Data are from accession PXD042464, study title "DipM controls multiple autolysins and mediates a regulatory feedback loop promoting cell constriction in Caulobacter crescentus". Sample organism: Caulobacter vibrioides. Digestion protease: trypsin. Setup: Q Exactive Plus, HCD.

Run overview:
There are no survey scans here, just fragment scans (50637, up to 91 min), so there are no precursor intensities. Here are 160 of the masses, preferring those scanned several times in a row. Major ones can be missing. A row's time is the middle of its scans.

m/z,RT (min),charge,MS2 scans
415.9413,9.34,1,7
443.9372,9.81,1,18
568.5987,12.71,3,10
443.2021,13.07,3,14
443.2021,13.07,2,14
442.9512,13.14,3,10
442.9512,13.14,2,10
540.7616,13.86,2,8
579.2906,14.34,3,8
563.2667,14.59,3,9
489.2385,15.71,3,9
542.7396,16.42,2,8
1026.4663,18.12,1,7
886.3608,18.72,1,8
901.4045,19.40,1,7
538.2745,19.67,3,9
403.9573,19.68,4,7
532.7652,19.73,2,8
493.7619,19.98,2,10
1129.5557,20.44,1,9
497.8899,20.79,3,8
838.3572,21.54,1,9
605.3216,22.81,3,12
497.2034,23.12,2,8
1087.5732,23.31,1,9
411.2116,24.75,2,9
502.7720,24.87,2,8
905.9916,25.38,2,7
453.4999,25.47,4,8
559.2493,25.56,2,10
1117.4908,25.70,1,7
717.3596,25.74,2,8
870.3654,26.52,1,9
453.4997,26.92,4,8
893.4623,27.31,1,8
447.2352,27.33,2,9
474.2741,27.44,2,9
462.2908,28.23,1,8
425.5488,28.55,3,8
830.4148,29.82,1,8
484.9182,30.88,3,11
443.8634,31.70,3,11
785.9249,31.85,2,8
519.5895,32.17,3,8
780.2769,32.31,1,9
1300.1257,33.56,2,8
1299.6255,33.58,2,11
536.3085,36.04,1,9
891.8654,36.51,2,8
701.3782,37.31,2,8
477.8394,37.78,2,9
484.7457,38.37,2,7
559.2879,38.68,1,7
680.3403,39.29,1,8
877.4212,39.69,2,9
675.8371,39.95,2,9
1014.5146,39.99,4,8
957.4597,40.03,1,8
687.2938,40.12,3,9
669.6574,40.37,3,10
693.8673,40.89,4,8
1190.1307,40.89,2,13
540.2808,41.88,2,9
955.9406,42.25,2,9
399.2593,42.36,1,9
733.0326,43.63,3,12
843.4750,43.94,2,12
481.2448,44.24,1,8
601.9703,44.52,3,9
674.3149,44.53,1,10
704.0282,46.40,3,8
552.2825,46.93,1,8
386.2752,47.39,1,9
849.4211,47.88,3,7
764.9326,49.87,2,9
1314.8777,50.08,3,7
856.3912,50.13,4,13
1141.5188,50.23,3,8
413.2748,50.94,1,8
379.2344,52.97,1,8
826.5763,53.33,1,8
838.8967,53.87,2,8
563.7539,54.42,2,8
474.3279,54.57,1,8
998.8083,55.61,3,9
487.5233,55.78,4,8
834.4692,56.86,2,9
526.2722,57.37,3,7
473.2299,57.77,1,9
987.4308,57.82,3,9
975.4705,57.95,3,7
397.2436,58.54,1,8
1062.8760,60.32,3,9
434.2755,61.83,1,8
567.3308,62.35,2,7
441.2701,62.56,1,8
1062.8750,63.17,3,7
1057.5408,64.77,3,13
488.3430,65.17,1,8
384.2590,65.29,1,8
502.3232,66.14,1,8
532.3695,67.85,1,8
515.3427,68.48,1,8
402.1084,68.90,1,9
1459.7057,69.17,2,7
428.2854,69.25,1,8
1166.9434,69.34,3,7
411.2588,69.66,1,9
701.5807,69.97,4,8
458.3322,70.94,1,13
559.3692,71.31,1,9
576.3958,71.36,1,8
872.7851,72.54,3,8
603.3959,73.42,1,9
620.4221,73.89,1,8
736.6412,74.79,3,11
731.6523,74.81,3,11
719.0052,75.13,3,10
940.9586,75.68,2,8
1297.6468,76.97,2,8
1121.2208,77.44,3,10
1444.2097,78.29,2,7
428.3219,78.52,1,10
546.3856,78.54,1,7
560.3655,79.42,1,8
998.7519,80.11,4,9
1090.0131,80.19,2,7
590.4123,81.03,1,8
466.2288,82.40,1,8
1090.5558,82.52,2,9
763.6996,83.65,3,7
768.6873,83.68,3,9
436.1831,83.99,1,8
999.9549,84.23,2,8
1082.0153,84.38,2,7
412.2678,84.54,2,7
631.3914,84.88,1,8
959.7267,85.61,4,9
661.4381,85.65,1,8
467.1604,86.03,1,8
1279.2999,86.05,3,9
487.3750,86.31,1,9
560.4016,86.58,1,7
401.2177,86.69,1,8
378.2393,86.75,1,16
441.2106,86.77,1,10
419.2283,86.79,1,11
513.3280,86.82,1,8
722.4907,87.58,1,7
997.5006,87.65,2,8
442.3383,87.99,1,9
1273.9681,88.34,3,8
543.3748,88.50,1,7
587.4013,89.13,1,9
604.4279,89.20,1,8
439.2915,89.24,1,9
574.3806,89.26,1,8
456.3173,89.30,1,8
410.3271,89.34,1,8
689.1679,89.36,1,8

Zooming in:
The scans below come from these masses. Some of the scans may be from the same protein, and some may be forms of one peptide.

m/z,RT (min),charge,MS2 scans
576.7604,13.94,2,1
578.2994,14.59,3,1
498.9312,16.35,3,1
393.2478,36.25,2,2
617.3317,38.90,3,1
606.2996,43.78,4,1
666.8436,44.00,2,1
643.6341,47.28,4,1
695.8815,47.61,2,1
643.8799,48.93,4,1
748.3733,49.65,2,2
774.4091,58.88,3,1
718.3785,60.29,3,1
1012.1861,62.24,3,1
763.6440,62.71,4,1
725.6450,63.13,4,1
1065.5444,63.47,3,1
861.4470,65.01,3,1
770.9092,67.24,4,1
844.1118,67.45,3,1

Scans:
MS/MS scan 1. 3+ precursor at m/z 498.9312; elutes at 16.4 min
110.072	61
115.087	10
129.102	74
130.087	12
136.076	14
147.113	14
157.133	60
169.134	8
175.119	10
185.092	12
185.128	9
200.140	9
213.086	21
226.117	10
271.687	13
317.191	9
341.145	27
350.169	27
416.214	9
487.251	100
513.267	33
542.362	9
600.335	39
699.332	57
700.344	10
Peak identities:
147.11  y1
487.25  y4
699.33  y6
350.17  y6(2+)
185.13  b2
600.34  b6
129.10  y1-H2O
130.09  y1-NH3
157.13  a2
185.09  PD-CO internal
213.09  PD internal
226.12  PQ internal
341.15  DPQ internal
416.21  KTGE internal
Best candidate: AIKTGEPVPDPQDK
Certainty: 0.90
Protein: Peptidyl-prolyl cis-trans isomerase (CCNA_01653, A0A0H3C9Y1)

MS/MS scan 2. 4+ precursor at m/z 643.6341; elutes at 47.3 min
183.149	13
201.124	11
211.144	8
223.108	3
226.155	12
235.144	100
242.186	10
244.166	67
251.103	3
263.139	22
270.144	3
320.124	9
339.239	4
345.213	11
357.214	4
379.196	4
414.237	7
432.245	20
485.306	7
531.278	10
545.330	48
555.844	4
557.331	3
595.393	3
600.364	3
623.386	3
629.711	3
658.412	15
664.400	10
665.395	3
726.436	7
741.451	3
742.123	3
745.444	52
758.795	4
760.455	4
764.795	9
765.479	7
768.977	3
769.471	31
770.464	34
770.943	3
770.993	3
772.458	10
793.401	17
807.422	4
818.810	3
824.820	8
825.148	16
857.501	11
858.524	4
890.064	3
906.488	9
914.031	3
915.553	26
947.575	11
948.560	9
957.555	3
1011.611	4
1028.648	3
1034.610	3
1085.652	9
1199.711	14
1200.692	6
Peak identities:
244.17  y2
345.21  y3
432.25  y4
545.33  y5
658.41  y6
745.44  y7
858.52  y8
915.55  y9
1028.65  y10
1085.65  y11
1199.71  y12
600.36  y12(2+)
664.40  y13(2+)
769.47  y15(2+)
890.06  y17(2+)
947.58  y18(2+)
1011.61  y19(2+)
741.45  y21(3+)
770.46  y22(3+)
824.82  y23(3+)
263.14  b2
793.40  b7
906.49  b8
772.46  b14(2+)
857.50  b16(2+)
914.03  b17(2+)
957.56  b18(2+)
226.16  y2-H2O
414.24  y4-H2O
760.46  y15-H2O(2+)
948.56  b18-H2O(2+)
235.14  a2
183.15  PI-CO internal
201.12  SI internal
211.14  PI internal
223.11  YS-CO internal
242.19  IK internal
251.10  YS internal
339.24  LKP internal
357.21  IKD internal
485.31  KDLK internal
623.39  PIKNGL internal
825.15  y23(3+) iso1
Best candidate: VYSSIKDLKPIKNGLGISILSTPK
Certainty: 0.99
Protein: Small ribosomal subunit protein uS8 (rpsH, B8H4E8)

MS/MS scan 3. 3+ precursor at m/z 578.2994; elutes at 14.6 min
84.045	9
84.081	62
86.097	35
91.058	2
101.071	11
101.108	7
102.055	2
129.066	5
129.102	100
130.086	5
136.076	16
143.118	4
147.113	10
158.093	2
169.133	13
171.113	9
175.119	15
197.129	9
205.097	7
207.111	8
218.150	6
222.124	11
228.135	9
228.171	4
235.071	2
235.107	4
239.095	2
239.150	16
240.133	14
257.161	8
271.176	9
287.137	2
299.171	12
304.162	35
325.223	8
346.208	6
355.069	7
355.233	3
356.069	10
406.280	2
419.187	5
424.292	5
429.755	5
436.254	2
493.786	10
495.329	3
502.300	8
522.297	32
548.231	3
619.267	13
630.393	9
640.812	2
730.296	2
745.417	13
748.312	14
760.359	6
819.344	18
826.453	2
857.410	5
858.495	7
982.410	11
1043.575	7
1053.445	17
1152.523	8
Peak identities:
175.12  y1
304.16  y2
419.19  y3
548.23  y4
619.27  y5
748.31  y6
819.34  y7
982.41  y8
1053.45  y9
1152.52  y10
640.81  y11(2+)
257.16  b2
158.09  y1-NH3
287.14  y2-NH3
730.30  y6-H2O
239.15  b2-H2O
240.13  b2-NH3
436.25  b4-NH3
101.11  a1
325.22  PVK internal
424.29  PVKV internal
495.33  PVKVA internal
84.05  immonium E-H2O
84.08  immonium K-NH3
101.07  immonium Q
102.06  immonium E
136.08  immonium Y
Best candidate: KQPVKVAYAEAEDER
Certainty: 0.99
Protein: NADP-dependent malic enzyme (CCNA_02704, A0A0H3CCV7)
Probably mixed in: IGGAIDKGVGAAK [z=2] - y1 147.11, b2 171.11, y2 218.15, b3 228.14, b4 299.17, y4 346.21, y6 502.30, y7 630.39, y8 745.42

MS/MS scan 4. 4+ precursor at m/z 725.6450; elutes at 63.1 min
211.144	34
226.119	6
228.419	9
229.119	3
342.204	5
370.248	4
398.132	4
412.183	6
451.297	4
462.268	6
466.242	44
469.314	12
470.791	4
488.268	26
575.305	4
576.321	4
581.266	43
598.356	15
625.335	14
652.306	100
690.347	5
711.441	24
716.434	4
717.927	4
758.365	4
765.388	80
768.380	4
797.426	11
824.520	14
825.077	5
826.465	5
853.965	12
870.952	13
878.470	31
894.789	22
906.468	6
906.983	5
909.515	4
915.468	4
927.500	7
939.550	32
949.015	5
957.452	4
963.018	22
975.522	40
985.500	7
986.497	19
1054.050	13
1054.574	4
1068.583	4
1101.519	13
Peak identities:
466.24  y3
581.27  y4
652.31  y5
765.39  y6
878.47  y7
975.52  y8
488.27  y8(2+)
370.25  b4
469.31  b5
598.36  b6
711.44  b7
824.52  b8
939.55  b9
797.43  b15(2+)
853.97  b16(2+)
927.50  b17(2+)
963.02  b18(2+)
451.30  b5-H2O
211.14  PL internal
226.12  PQ internal
229.12  VE internal
342.20  VEI internal
412.18  DPQA internal
Best candidate: LAGKVEIIDPQADKDLFAPLIADYQR
Certainty: 0.99
Protein: NADP-dependent malic enzyme (CCNA_02704, A0A0H3CCV7)

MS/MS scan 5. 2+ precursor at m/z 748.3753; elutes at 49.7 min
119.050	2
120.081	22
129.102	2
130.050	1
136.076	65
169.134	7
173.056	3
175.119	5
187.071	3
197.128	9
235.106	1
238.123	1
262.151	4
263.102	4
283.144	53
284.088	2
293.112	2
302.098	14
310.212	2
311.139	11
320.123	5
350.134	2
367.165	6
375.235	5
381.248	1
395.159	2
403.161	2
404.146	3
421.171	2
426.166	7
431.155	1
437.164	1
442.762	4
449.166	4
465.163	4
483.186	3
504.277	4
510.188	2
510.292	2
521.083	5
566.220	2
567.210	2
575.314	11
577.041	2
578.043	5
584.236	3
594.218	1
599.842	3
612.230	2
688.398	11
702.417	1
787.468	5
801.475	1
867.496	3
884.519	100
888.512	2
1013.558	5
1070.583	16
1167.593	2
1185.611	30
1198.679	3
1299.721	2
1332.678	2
Peak identities:
175.12  y1
262.15  y2
375.24  y3
504.28  y4
575.31  y5
688.40  y6
787.47  y7
884.52  y8
442.76  y8(2+)
1013.56  y9
1070.58  y10
1185.61  y11
1332.68  y12
311.14  b2
426.17  b3
483.19  b4
612.23  b5
867.50  y8-NH3
1167.59  y11-H2O
594.22  b5-H2O
283.14  a2
584.24  a5
169.13  PV-CO internal
173.06  DG internal
187.07  GE internal
197.13  PV internal
235.11  FD-CO internal
263.10  FD internal
284.09  DGE-H2O internal
302.10  DGE internal
310.21  PVI internal
320.12  FDG internal
381.25  PVIA internal
449.17  FDGE internal
510.29  PVIAE internal
120.08  immonium F
136.08  immonium Y
Best candidate: YFDGEPVIAEISR
Certainty: 0.99
Protein: Small ribosomal subunit protein uS8 (rpsH, B8H4E8)

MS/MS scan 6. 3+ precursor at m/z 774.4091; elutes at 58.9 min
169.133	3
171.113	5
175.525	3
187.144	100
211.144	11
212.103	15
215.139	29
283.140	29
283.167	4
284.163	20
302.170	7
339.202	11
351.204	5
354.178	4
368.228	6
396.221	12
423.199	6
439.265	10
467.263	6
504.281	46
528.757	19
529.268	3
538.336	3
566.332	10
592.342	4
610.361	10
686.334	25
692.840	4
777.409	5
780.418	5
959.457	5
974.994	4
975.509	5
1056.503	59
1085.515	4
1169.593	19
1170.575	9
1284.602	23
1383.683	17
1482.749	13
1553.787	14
Peak identities:
686.33  y5
959.46  y7
1056.50  y8
528.76  y8(2+)
1169.59  y9
1284.60  y10
1383.68  y11
1482.75  y12
1553.79  y13
777.41  y13(2+)
974.99  y17(2+)
215.14  b2
302.17  b3
284.16  b3-H2O
187.14  a2
171.11  AV internal
211.14  LP internal
212.10  PN internal
283.14  APN internal
354.18  APNA internal
396.22  PNAL internal
467.26  PNALA internal
566.33  PNALAV internal
Best candidate: TLSAPNALAVVDLPC[Carbamidomethyl]LPNHYR
Certainty: 0.99
Protein: Putative phosphoribosylaminoimidazole-succinocarboxamide synthase 2 (purC2, Q9A3G2)

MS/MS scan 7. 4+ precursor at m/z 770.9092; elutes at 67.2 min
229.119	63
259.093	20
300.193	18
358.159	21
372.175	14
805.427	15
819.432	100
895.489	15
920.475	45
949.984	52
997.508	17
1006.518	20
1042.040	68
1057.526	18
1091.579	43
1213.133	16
Peak identities:
819.43  y7
920.48  y8
1057.53  y9
949.98  y17(2+)
1006.52  y18(2+)
1042.04  y19(2+)
1091.58  y20(2+)
300.19  b3
997.51  y18-H2O(2+)
229.12  VE internal
259.09  EE internal
358.16  EVE internal
372.18  EEL internal
Best candidate: TVVEVEELVAIGELDKDAIHTPGIYVDR
Certainty: 0.90
Protein: Succinyl-CoA:3-ketoacid-coenzyme A transferase subunit A (CCNA_00206, A0A0H3C5D7)

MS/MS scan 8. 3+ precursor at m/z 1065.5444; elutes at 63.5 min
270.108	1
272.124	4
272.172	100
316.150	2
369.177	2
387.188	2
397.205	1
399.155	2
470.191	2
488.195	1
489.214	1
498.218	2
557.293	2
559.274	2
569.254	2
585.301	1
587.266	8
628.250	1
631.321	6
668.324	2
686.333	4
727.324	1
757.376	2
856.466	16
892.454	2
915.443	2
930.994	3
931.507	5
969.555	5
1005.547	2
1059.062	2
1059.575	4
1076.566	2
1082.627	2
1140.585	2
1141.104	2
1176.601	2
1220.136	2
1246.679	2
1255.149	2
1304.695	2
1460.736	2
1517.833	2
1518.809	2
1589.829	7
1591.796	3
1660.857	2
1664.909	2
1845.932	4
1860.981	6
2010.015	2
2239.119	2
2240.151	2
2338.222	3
Peak identities:
272.17  y2
631.32  y5
856.47  y7
969.56  y8
1082.63  y9
1517.83  y13
1664.91  y14
1860.98  y16
930.99  y16(2+)
1059.06  y20(2+)
1140.59  y21(2+)
1255.15  y24(2+)
1304.70  y25(2+)
272.12  b3
488.20  b5
587.27  b6
686.33  b7
757.38  b8
915.44  b10
470.19  b5-H2O
569.25  b6-H2O
668.32  b7-H2O
559.27  a6
316.15  SEV internal
387.19  ASEV internal
585.30  PKPFD internal
Best candidate: AEASEVVASAYGGAAPVFGSQYIIPKPFDPR
Certainty: 0.99
Protein: NADP-dependent malic enzyme (CCNA_02704, A0A0H3CCV7)

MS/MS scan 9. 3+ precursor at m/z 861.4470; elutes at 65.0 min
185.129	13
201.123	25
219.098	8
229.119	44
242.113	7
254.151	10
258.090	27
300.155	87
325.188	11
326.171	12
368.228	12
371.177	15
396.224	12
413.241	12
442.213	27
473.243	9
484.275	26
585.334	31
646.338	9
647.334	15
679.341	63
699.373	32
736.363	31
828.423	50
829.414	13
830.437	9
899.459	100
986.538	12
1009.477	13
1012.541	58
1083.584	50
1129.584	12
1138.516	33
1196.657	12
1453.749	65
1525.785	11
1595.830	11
Peak identities:
585.33  y5
699.37  y6
828.42  y7
899.46  y8
1012.54  y9
1083.58  y10
1196.66  y11
1453.75  y13
1595.83  y15
229.12  b2
300.16  b3
413.24  b4
484.28  b5
647.33  b6
1129.58  b12
201.12  a2
185.13  LA internal
242.11  SPG internal
254.15  PGV internal
258.09  PC[Carbamidomethyl] internal
325.19  PGVA internal
371.18  PC[Carbamidomethyl]I internal
396.22  PGVAA internal
442.21  APC[Carbamidomethyl]I internal
Best candidate: DLALAYSPGVAAPC[Carbamidomethyl]IAIAENPELAR
Certainty: 0.99
Protein: NADP-dependent malic enzyme (CCNA_02704, A0A0H3CCV7)

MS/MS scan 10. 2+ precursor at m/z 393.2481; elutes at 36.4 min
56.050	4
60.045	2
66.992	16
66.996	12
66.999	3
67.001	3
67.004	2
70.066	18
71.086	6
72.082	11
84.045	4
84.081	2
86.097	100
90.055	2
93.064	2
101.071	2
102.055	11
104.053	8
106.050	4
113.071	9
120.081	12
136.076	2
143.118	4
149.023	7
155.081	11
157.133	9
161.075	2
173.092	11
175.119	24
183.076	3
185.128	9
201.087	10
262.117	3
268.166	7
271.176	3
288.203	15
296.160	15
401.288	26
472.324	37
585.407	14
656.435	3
Peak identities:
175.12  y1
288.20  y2
401.29  y3
472.32  y4
585.41  y5
201.09  b2
271.18  y2-NH3
183.08  b2-H2O
296.16  b3-H2O
102.06  a1
173.09  a2
157.13  AL-CO internal
185.13  AL internal
84.05  immonium E-H2O
86.10  immonium L/I
Best candidate: EALALLR
Certainty: 0.90
Not ruled out: EAIAILR - 0.10
I/L variants: identical fragment masses.
Protein: NADP-dependent malic enzyme (CCNA_02704, A0A0H3CCV7)

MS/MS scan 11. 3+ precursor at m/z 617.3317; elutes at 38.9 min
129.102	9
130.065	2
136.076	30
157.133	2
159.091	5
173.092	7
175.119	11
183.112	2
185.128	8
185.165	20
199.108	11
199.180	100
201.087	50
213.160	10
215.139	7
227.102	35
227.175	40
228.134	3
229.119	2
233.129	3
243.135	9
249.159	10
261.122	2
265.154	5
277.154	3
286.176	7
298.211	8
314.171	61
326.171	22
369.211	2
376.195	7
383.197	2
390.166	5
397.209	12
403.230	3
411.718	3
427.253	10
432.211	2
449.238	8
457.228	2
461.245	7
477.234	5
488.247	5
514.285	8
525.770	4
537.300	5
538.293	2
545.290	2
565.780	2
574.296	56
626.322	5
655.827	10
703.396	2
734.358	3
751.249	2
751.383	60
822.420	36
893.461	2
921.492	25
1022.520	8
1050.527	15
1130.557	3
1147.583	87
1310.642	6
Peak identities:
175.12  y1
403.23  y3
751.38  y6
376.20  y6(2+)
822.42  y7
411.72  y7(2+)
921.49  y8
461.25  y8(2+)
1050.53  y9
525.77  y9(2+)
1147.58  y10
574.30  y10(2+)
1310.64  y11
655.83  y11(2+)
227.18  b2
298.21  b3
427.25  b4
703.40  b6
734.36  y6-NH3
1130.56  y10-NH3
565.78  y10-NH3(2+)
199.18  a2
157.13  IA-CO internal
173.09  AE-CO internal
185.13  IA internal
199.11  PE-CO internal
201.09  AE internal
215.14  EL-CO internal
227.10  PE internal
229.12  EV internal
233.13  YP-CO internal
243.14  EL internal
249.16  LY-CO internal
261.12  YP internal
277.15  LY internal
314.17  IAE internal
326.17  PEV internal
390.17  YPE internal
397.21  PEVA internal
477.23  AELY internal
136.08  immonium Y
Best candidate: IIAELYPEVAPNHVER
Certainty: 0.99
Protein: Peptidyl-prolyl cis-trans isomerase (CCNA_01653, A0A0H3C9Y1)

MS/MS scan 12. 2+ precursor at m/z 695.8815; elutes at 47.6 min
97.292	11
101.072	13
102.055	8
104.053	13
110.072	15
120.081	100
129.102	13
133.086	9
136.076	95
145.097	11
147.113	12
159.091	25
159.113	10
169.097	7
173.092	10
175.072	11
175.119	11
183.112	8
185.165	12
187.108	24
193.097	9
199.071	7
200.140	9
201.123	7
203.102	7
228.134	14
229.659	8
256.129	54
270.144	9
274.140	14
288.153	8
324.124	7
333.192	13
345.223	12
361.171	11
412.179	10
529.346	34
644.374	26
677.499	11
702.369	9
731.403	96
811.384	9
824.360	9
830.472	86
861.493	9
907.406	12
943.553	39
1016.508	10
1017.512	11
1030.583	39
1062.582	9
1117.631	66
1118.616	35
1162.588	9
Peak identities:
175.12  y1
345.22  y3
529.35  y5
644.37  y6
731.40  y7
830.47  y8
943.55  y9
1030.58  y10
1117.63  y11
175.07  b2
274.14  b3
361.17  b4
256.13  b3-H2O
159.11  SV-CO internal
169.10  SV-H2O internal
183.11  SL-H2O internal
187.11  SV internal
201.12  SL internal
270.14  SSL-H2O internal
288.15  SSL internal
Best candidate: SSVSSLVSDAIVAR
Certainty: 0.99
Protein: DUF2336 domain-containing protein (CCNA_02720, A0A0H3CBC6)

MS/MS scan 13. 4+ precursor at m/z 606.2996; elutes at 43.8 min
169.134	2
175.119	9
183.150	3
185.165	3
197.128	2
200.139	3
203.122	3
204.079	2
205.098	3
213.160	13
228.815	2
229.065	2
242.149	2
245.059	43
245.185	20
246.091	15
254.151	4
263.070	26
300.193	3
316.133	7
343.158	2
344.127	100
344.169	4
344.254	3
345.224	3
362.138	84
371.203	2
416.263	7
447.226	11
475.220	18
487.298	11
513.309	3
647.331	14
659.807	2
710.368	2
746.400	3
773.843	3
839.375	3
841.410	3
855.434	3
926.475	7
Peak identities:
175.12  y1
345.22  y3
416.26  y4
487.30  y5
647.33  y6
746.40  y7
246.09  b2
229.07  b2-NH3
773.84  b14-NH3(2+)
Best candidate: MNIPVFHDDQHGTAIVC[Carbamidomethyl]AAAVR
Certainty: 0.90
Protein: NADP-dependent malic enzyme (CCNA_02704, A0A0H3CCV7)

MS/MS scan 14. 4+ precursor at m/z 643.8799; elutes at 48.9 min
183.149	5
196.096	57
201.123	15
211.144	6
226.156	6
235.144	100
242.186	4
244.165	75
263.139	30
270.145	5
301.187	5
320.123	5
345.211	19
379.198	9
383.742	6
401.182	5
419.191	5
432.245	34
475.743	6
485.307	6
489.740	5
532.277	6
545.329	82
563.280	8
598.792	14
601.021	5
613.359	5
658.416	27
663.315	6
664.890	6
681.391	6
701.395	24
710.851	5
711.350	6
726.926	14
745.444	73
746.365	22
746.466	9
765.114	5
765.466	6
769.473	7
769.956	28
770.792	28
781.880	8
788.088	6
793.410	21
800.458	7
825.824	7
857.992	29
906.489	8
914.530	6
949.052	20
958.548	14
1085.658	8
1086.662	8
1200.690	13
Against scan 2, the neutral mass is about 0.98 Da heavier. The peaks in common include that scan's b8, y2, y3, y4, y5, y6, y7 and y11. Moved by the same mass, divided by the ion's charge: that scan's b16(2+) to 857.99, b17(2+) to 914.53, y12 to 1200.69, y13(2+) to 664.89, y15(2+) to 769.96.
Peak identities:
244.17  y2
345.21  y3
432.25  y4
545.33  y5
658.42  y6
745.44  y7
1085.66  y11
1200.69  y12
664.89  y13(2+)
769.96  y15(2+)
770.79  y22(3+)
263.14  b2
793.41  b7
906.49  b8
857.99  b16(2+)
914.53  b17(2+)
226.16  y2-H2O
419.19  b4-H2O
532.28  b5-H2O
949.05  b18-H2O(2+)
235.14  a2
183.15  PI-CO internal
201.12  SI internal
211.14  PI internal
242.19  IK internal
485.31  KDLK internal
1086.66  y11 iso1
Best candidate: VYSSIKDLKPIKN[Deamidated]GLGISILSTPK
Certainty: 0.98
Protein: Small ribosomal subunit protein uS8 (rpsH, B8H4E8)

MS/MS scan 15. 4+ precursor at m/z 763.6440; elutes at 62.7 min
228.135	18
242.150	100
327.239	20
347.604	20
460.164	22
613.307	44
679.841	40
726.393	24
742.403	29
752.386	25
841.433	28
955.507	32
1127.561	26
Peak identities:
613.31  y5
726.39  y6
841.43  y15(2+)
955.51  y17(2+)
1127.56  y20(2+)
242.15  b3
228.14  GLG internal
Best candidate: ALGLGTDGLTDQDIAQIKDTAEVITHAER
Certainty: 0.60
Protein: Ribonuclease R (rnr, A0A0H3CAS2), if the peptide is right

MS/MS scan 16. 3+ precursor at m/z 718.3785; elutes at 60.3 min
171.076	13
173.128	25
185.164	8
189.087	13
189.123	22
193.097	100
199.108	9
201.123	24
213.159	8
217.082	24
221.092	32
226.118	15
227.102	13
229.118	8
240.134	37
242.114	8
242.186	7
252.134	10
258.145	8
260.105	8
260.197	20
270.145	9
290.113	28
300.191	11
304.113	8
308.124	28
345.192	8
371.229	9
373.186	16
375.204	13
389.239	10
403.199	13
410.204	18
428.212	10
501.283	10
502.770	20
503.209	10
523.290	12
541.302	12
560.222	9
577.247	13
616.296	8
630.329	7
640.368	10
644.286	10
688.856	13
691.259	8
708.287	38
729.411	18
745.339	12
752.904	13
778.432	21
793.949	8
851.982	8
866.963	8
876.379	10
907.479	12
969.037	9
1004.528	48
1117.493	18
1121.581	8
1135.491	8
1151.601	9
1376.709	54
Peak identities:
260.20  y2
389.24  y3
778.43  y6
907.48  y7
1004.53  y8
502.77  y8(2+)
1151.60  y9
1376.71  y12
688.86  y12(2+)
752.90  y13(2+)
866.96  y15(2+)
221.09  b2
308.12  b3
242.19  y2-H2O
371.23  y3-H2O
290.11  b3-H2O
403.20  b4-H2O
193.10  a2
173.13  SL-CO internal
185.16  LV-CO internal
199.11  PE-CO internal
201.12  SL internal
213.16  LV internal
226.12  PGA internal
227.10  PE internal
229.12  VE internal
240.13  EK-H2O internal
258.15  EK internal
300.19  SLV internal
373.19  PGAF internal
616.30  PEFEI internal
745.34  PEFEIE internal
Best candidate: GYSLVEKPGAFPEFEIELK
Certainty: 0.99
Protein: Small ribosomal subunit protein uS8 (rpsH, B8H4E8)

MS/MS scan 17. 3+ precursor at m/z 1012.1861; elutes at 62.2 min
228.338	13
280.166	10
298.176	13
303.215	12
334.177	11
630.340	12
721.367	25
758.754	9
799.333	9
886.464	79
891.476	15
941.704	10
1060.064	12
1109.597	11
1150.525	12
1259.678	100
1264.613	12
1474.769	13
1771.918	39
Peak identities:
303.22  y2
721.37  y6
891.48  y8
1259.68  y12
630.34  y12(2+)
1474.77  y14
1771.92  y17
886.46  y17(2+)
1060.06  y20(2+)
1109.60  y21(2+)
1150.53  b11
799.33  b8-H2O
280.17  PVT-H2O internal
298.18  PVT internal
334.18  VYA internal
Best candidate: VGSNESGWVYALPVTSQPSALAVMTADRK
Certainty: 0.90
Protein: Peptidyl-prolyl cis-trans isomerase (CCNA_01653, A0A0H3C9Y1)

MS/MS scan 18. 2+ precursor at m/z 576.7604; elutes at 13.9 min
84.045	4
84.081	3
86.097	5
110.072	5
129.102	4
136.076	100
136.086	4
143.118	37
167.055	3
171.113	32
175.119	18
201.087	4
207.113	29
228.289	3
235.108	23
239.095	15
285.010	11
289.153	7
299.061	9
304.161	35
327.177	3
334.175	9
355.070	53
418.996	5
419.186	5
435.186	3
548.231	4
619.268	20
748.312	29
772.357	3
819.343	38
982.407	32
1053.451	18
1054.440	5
Against scan 3, the neutral mass is about 580.37 Da lighter. Recurring here: scan 3's y2, y3, y4, y5, y6, y7, y8 and y9.
Peak identities:
175.12  y1
304.16  y2
419.19  y3
548.23  y4
619.27  y5
748.31  y6
819.34  y7
982.41  y8
1053.45  y9
171.11  b2
334.18  b3
143.12  a2
201.09  AE internal
207.11  AY-CO internal
235.11  AY internal
435.19  AYAE internal
84.05  immonium E-H2O
136.08  immonium Y
Best candidate: VAYAEAEDER
Certainty: 0.99
Protein: NADP-dependent malic enzyme (CCNA_02704, A0A0H3CCV7)

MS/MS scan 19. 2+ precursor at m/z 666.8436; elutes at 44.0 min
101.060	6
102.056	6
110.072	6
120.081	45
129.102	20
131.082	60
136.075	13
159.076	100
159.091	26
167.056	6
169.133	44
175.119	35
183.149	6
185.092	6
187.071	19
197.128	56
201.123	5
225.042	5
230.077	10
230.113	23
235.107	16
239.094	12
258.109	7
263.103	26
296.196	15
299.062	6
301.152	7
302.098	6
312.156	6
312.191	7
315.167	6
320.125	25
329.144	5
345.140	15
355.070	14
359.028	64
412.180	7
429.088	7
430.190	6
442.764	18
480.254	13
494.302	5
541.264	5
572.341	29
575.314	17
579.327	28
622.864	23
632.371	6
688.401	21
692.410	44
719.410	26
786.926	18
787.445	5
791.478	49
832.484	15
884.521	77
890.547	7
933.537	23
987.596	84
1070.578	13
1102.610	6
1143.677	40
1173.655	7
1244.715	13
Against scan 5, the neutral mass is about 163.06 Da lighter. Shared peaks include that scan's y1, y5, y6, y8, y8(2+) and y10. Moved by the same mass: scan 5's b3 to 263.10 (b2 here), b4 to 320.13 (b3 here).
Peak identities:
175.12  y1
575.31  y5
688.40  y6
884.52  y8
442.76  y8(2+)
1070.58  y10
263.10  b2
320.13  b3
235.11  a2
302.10  DGE internal
102.06  immonium E
120.08  immonium F
Best candidate: FDGEPVIAEISR
Certainty: 0.99
Protein: Small ribosomal subunit protein uS8 (rpsH, B8H4E8)

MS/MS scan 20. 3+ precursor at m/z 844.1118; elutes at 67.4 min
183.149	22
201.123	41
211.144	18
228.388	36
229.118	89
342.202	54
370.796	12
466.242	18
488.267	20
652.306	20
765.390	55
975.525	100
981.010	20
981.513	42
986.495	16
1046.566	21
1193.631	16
Compared with scan 4, the neutral mass is about 369.24 Da lighter. Recurring here: scan 4's y3, y5, y6, y8 and y8(2+). Shifted by that mass: that scan's b6 to 229.12 (b2 here), b7 to 342.20 (b3 here).
Peak identities:
466.24  y3
652.31  y5
765.39  y6
975.53  y8
488.27  y8(2+)
1046.57  y9
1193.63  y10
981.01  y17(2+)
229.12  b2
342.20  b3
201.12  a2
183.15  PL-CO internal
211.14  PL internal
981.51  y17(2+) iso1
Best candidate: VEIIDPQADKDLFAPLIADYQR
Certainty: 0.90
Protein: NADP-dependent malic enzyme (CCNA_02704, A0A0H3CCV7)

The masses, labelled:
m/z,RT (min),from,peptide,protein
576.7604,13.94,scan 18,VAYAEAEDER,NADP-dependent malic enzyme (A0A0H3CCV7)
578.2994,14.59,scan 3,KQPVKVAYAEAEDER,NADP-dependent malic enzyme (A0A0H3CCV7)
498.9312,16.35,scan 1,AIKTGEPVPDPQDK,Peptidyl-prolyl cis-trans isomerase (A0A0H3C9Y1)
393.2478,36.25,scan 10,EALALLR,NADP-dependent malic enzyme (A0A0H3CCV7)
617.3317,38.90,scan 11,IIAELYPEVAPNHVER,Peptidyl-prolyl cis-trans isomerase (A0A0H3C9Y1)
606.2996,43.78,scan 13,MNIPVFHDDQHGTAIVC[Carbamidomethyl]AAAVR,NADP-dependent malic enzyme (A0A0H3CCV7)
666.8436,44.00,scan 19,FDGEPVIAEISR,rpsH
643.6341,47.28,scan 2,VYSSIKDLKPIKNGLGISILSTPK,rpsH
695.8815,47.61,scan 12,SSVSSLVSDAIVAR,DUF2336 domain-containing protein (A0A0H3CBC6)
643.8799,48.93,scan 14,VYSSIKDLKPIKN[Deamidated]GLGISILSTPK,rpsH
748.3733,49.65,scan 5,YFDGEPVIAEISR,rpsH
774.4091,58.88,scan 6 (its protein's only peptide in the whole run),TLSAPNALAVVDLPC[Carbamidomethyl]LPNHYR,purC2 (rests on one peptide)
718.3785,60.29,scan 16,GYSLVEKPGAFPEFEIELK,rpsH
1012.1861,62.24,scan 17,VGSNESGWVYALPVTSQPSALAVMTADRK,Peptidyl-prolyl cis-trans isomerase (A0A0H3C9Y1)
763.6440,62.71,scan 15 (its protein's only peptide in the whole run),ALGLGTDGLTDQDIAQIKDTAEVITHAER (uncertain),"rnr, if the peptide is right (rests on one peptide)"
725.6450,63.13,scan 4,LAGKVEIIDPQADKDLFAPLIADYQR,NADP-dependent malic enzyme (A0A0H3CCV7)
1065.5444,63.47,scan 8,AEASEVVASAYGGAAPVFGSQYIIPKPFDPR,NADP-dependent malic enzyme (A0A0H3CCV7)
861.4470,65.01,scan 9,DLALAYSPGVAAPC[Carbamidomethyl]IAIAENPELAR,NADP-dependent malic enzyme (A0A0H3CCV7)
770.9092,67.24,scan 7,TVVEVEELVAIGELDKDAIHTPGIYVDR,Succinyl-CoA:3-ketoacid-coenzyme A transferase subunit A (A0A0H3C5D7)
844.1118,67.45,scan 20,VEIIDPQADKDLFAPLIADYQR,NADP-dependent malic enzyme (A0A0H3CCV7)

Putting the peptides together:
- Scans 1, 11 and 17: 3 peptides of Peptidyl-prolyl cis-trans isomerase (CCNA_01653, A0A0H3C9Y1). These scans cover residues 48-63, 125-153 and 209-222 of its 277 residues.
- Scans 2, 5, 14, 16 and 19: 4 peptides of Small ribosomal subunit protein uS8 (rpsH, B8H4E8). These scans cover residues 48-79 and 87-110 of its 132 residues.
- Scans 3, 4, 8, 9, 10, 13, 18 and 20: 8 peptides of NADP-dependent malic enzyme (CCNA_02704, A0A0H3CCV7). These scans cover residues 34-58, 154-175, 356-386, 439-453, 489-514 and 648-654 of its 758 residues.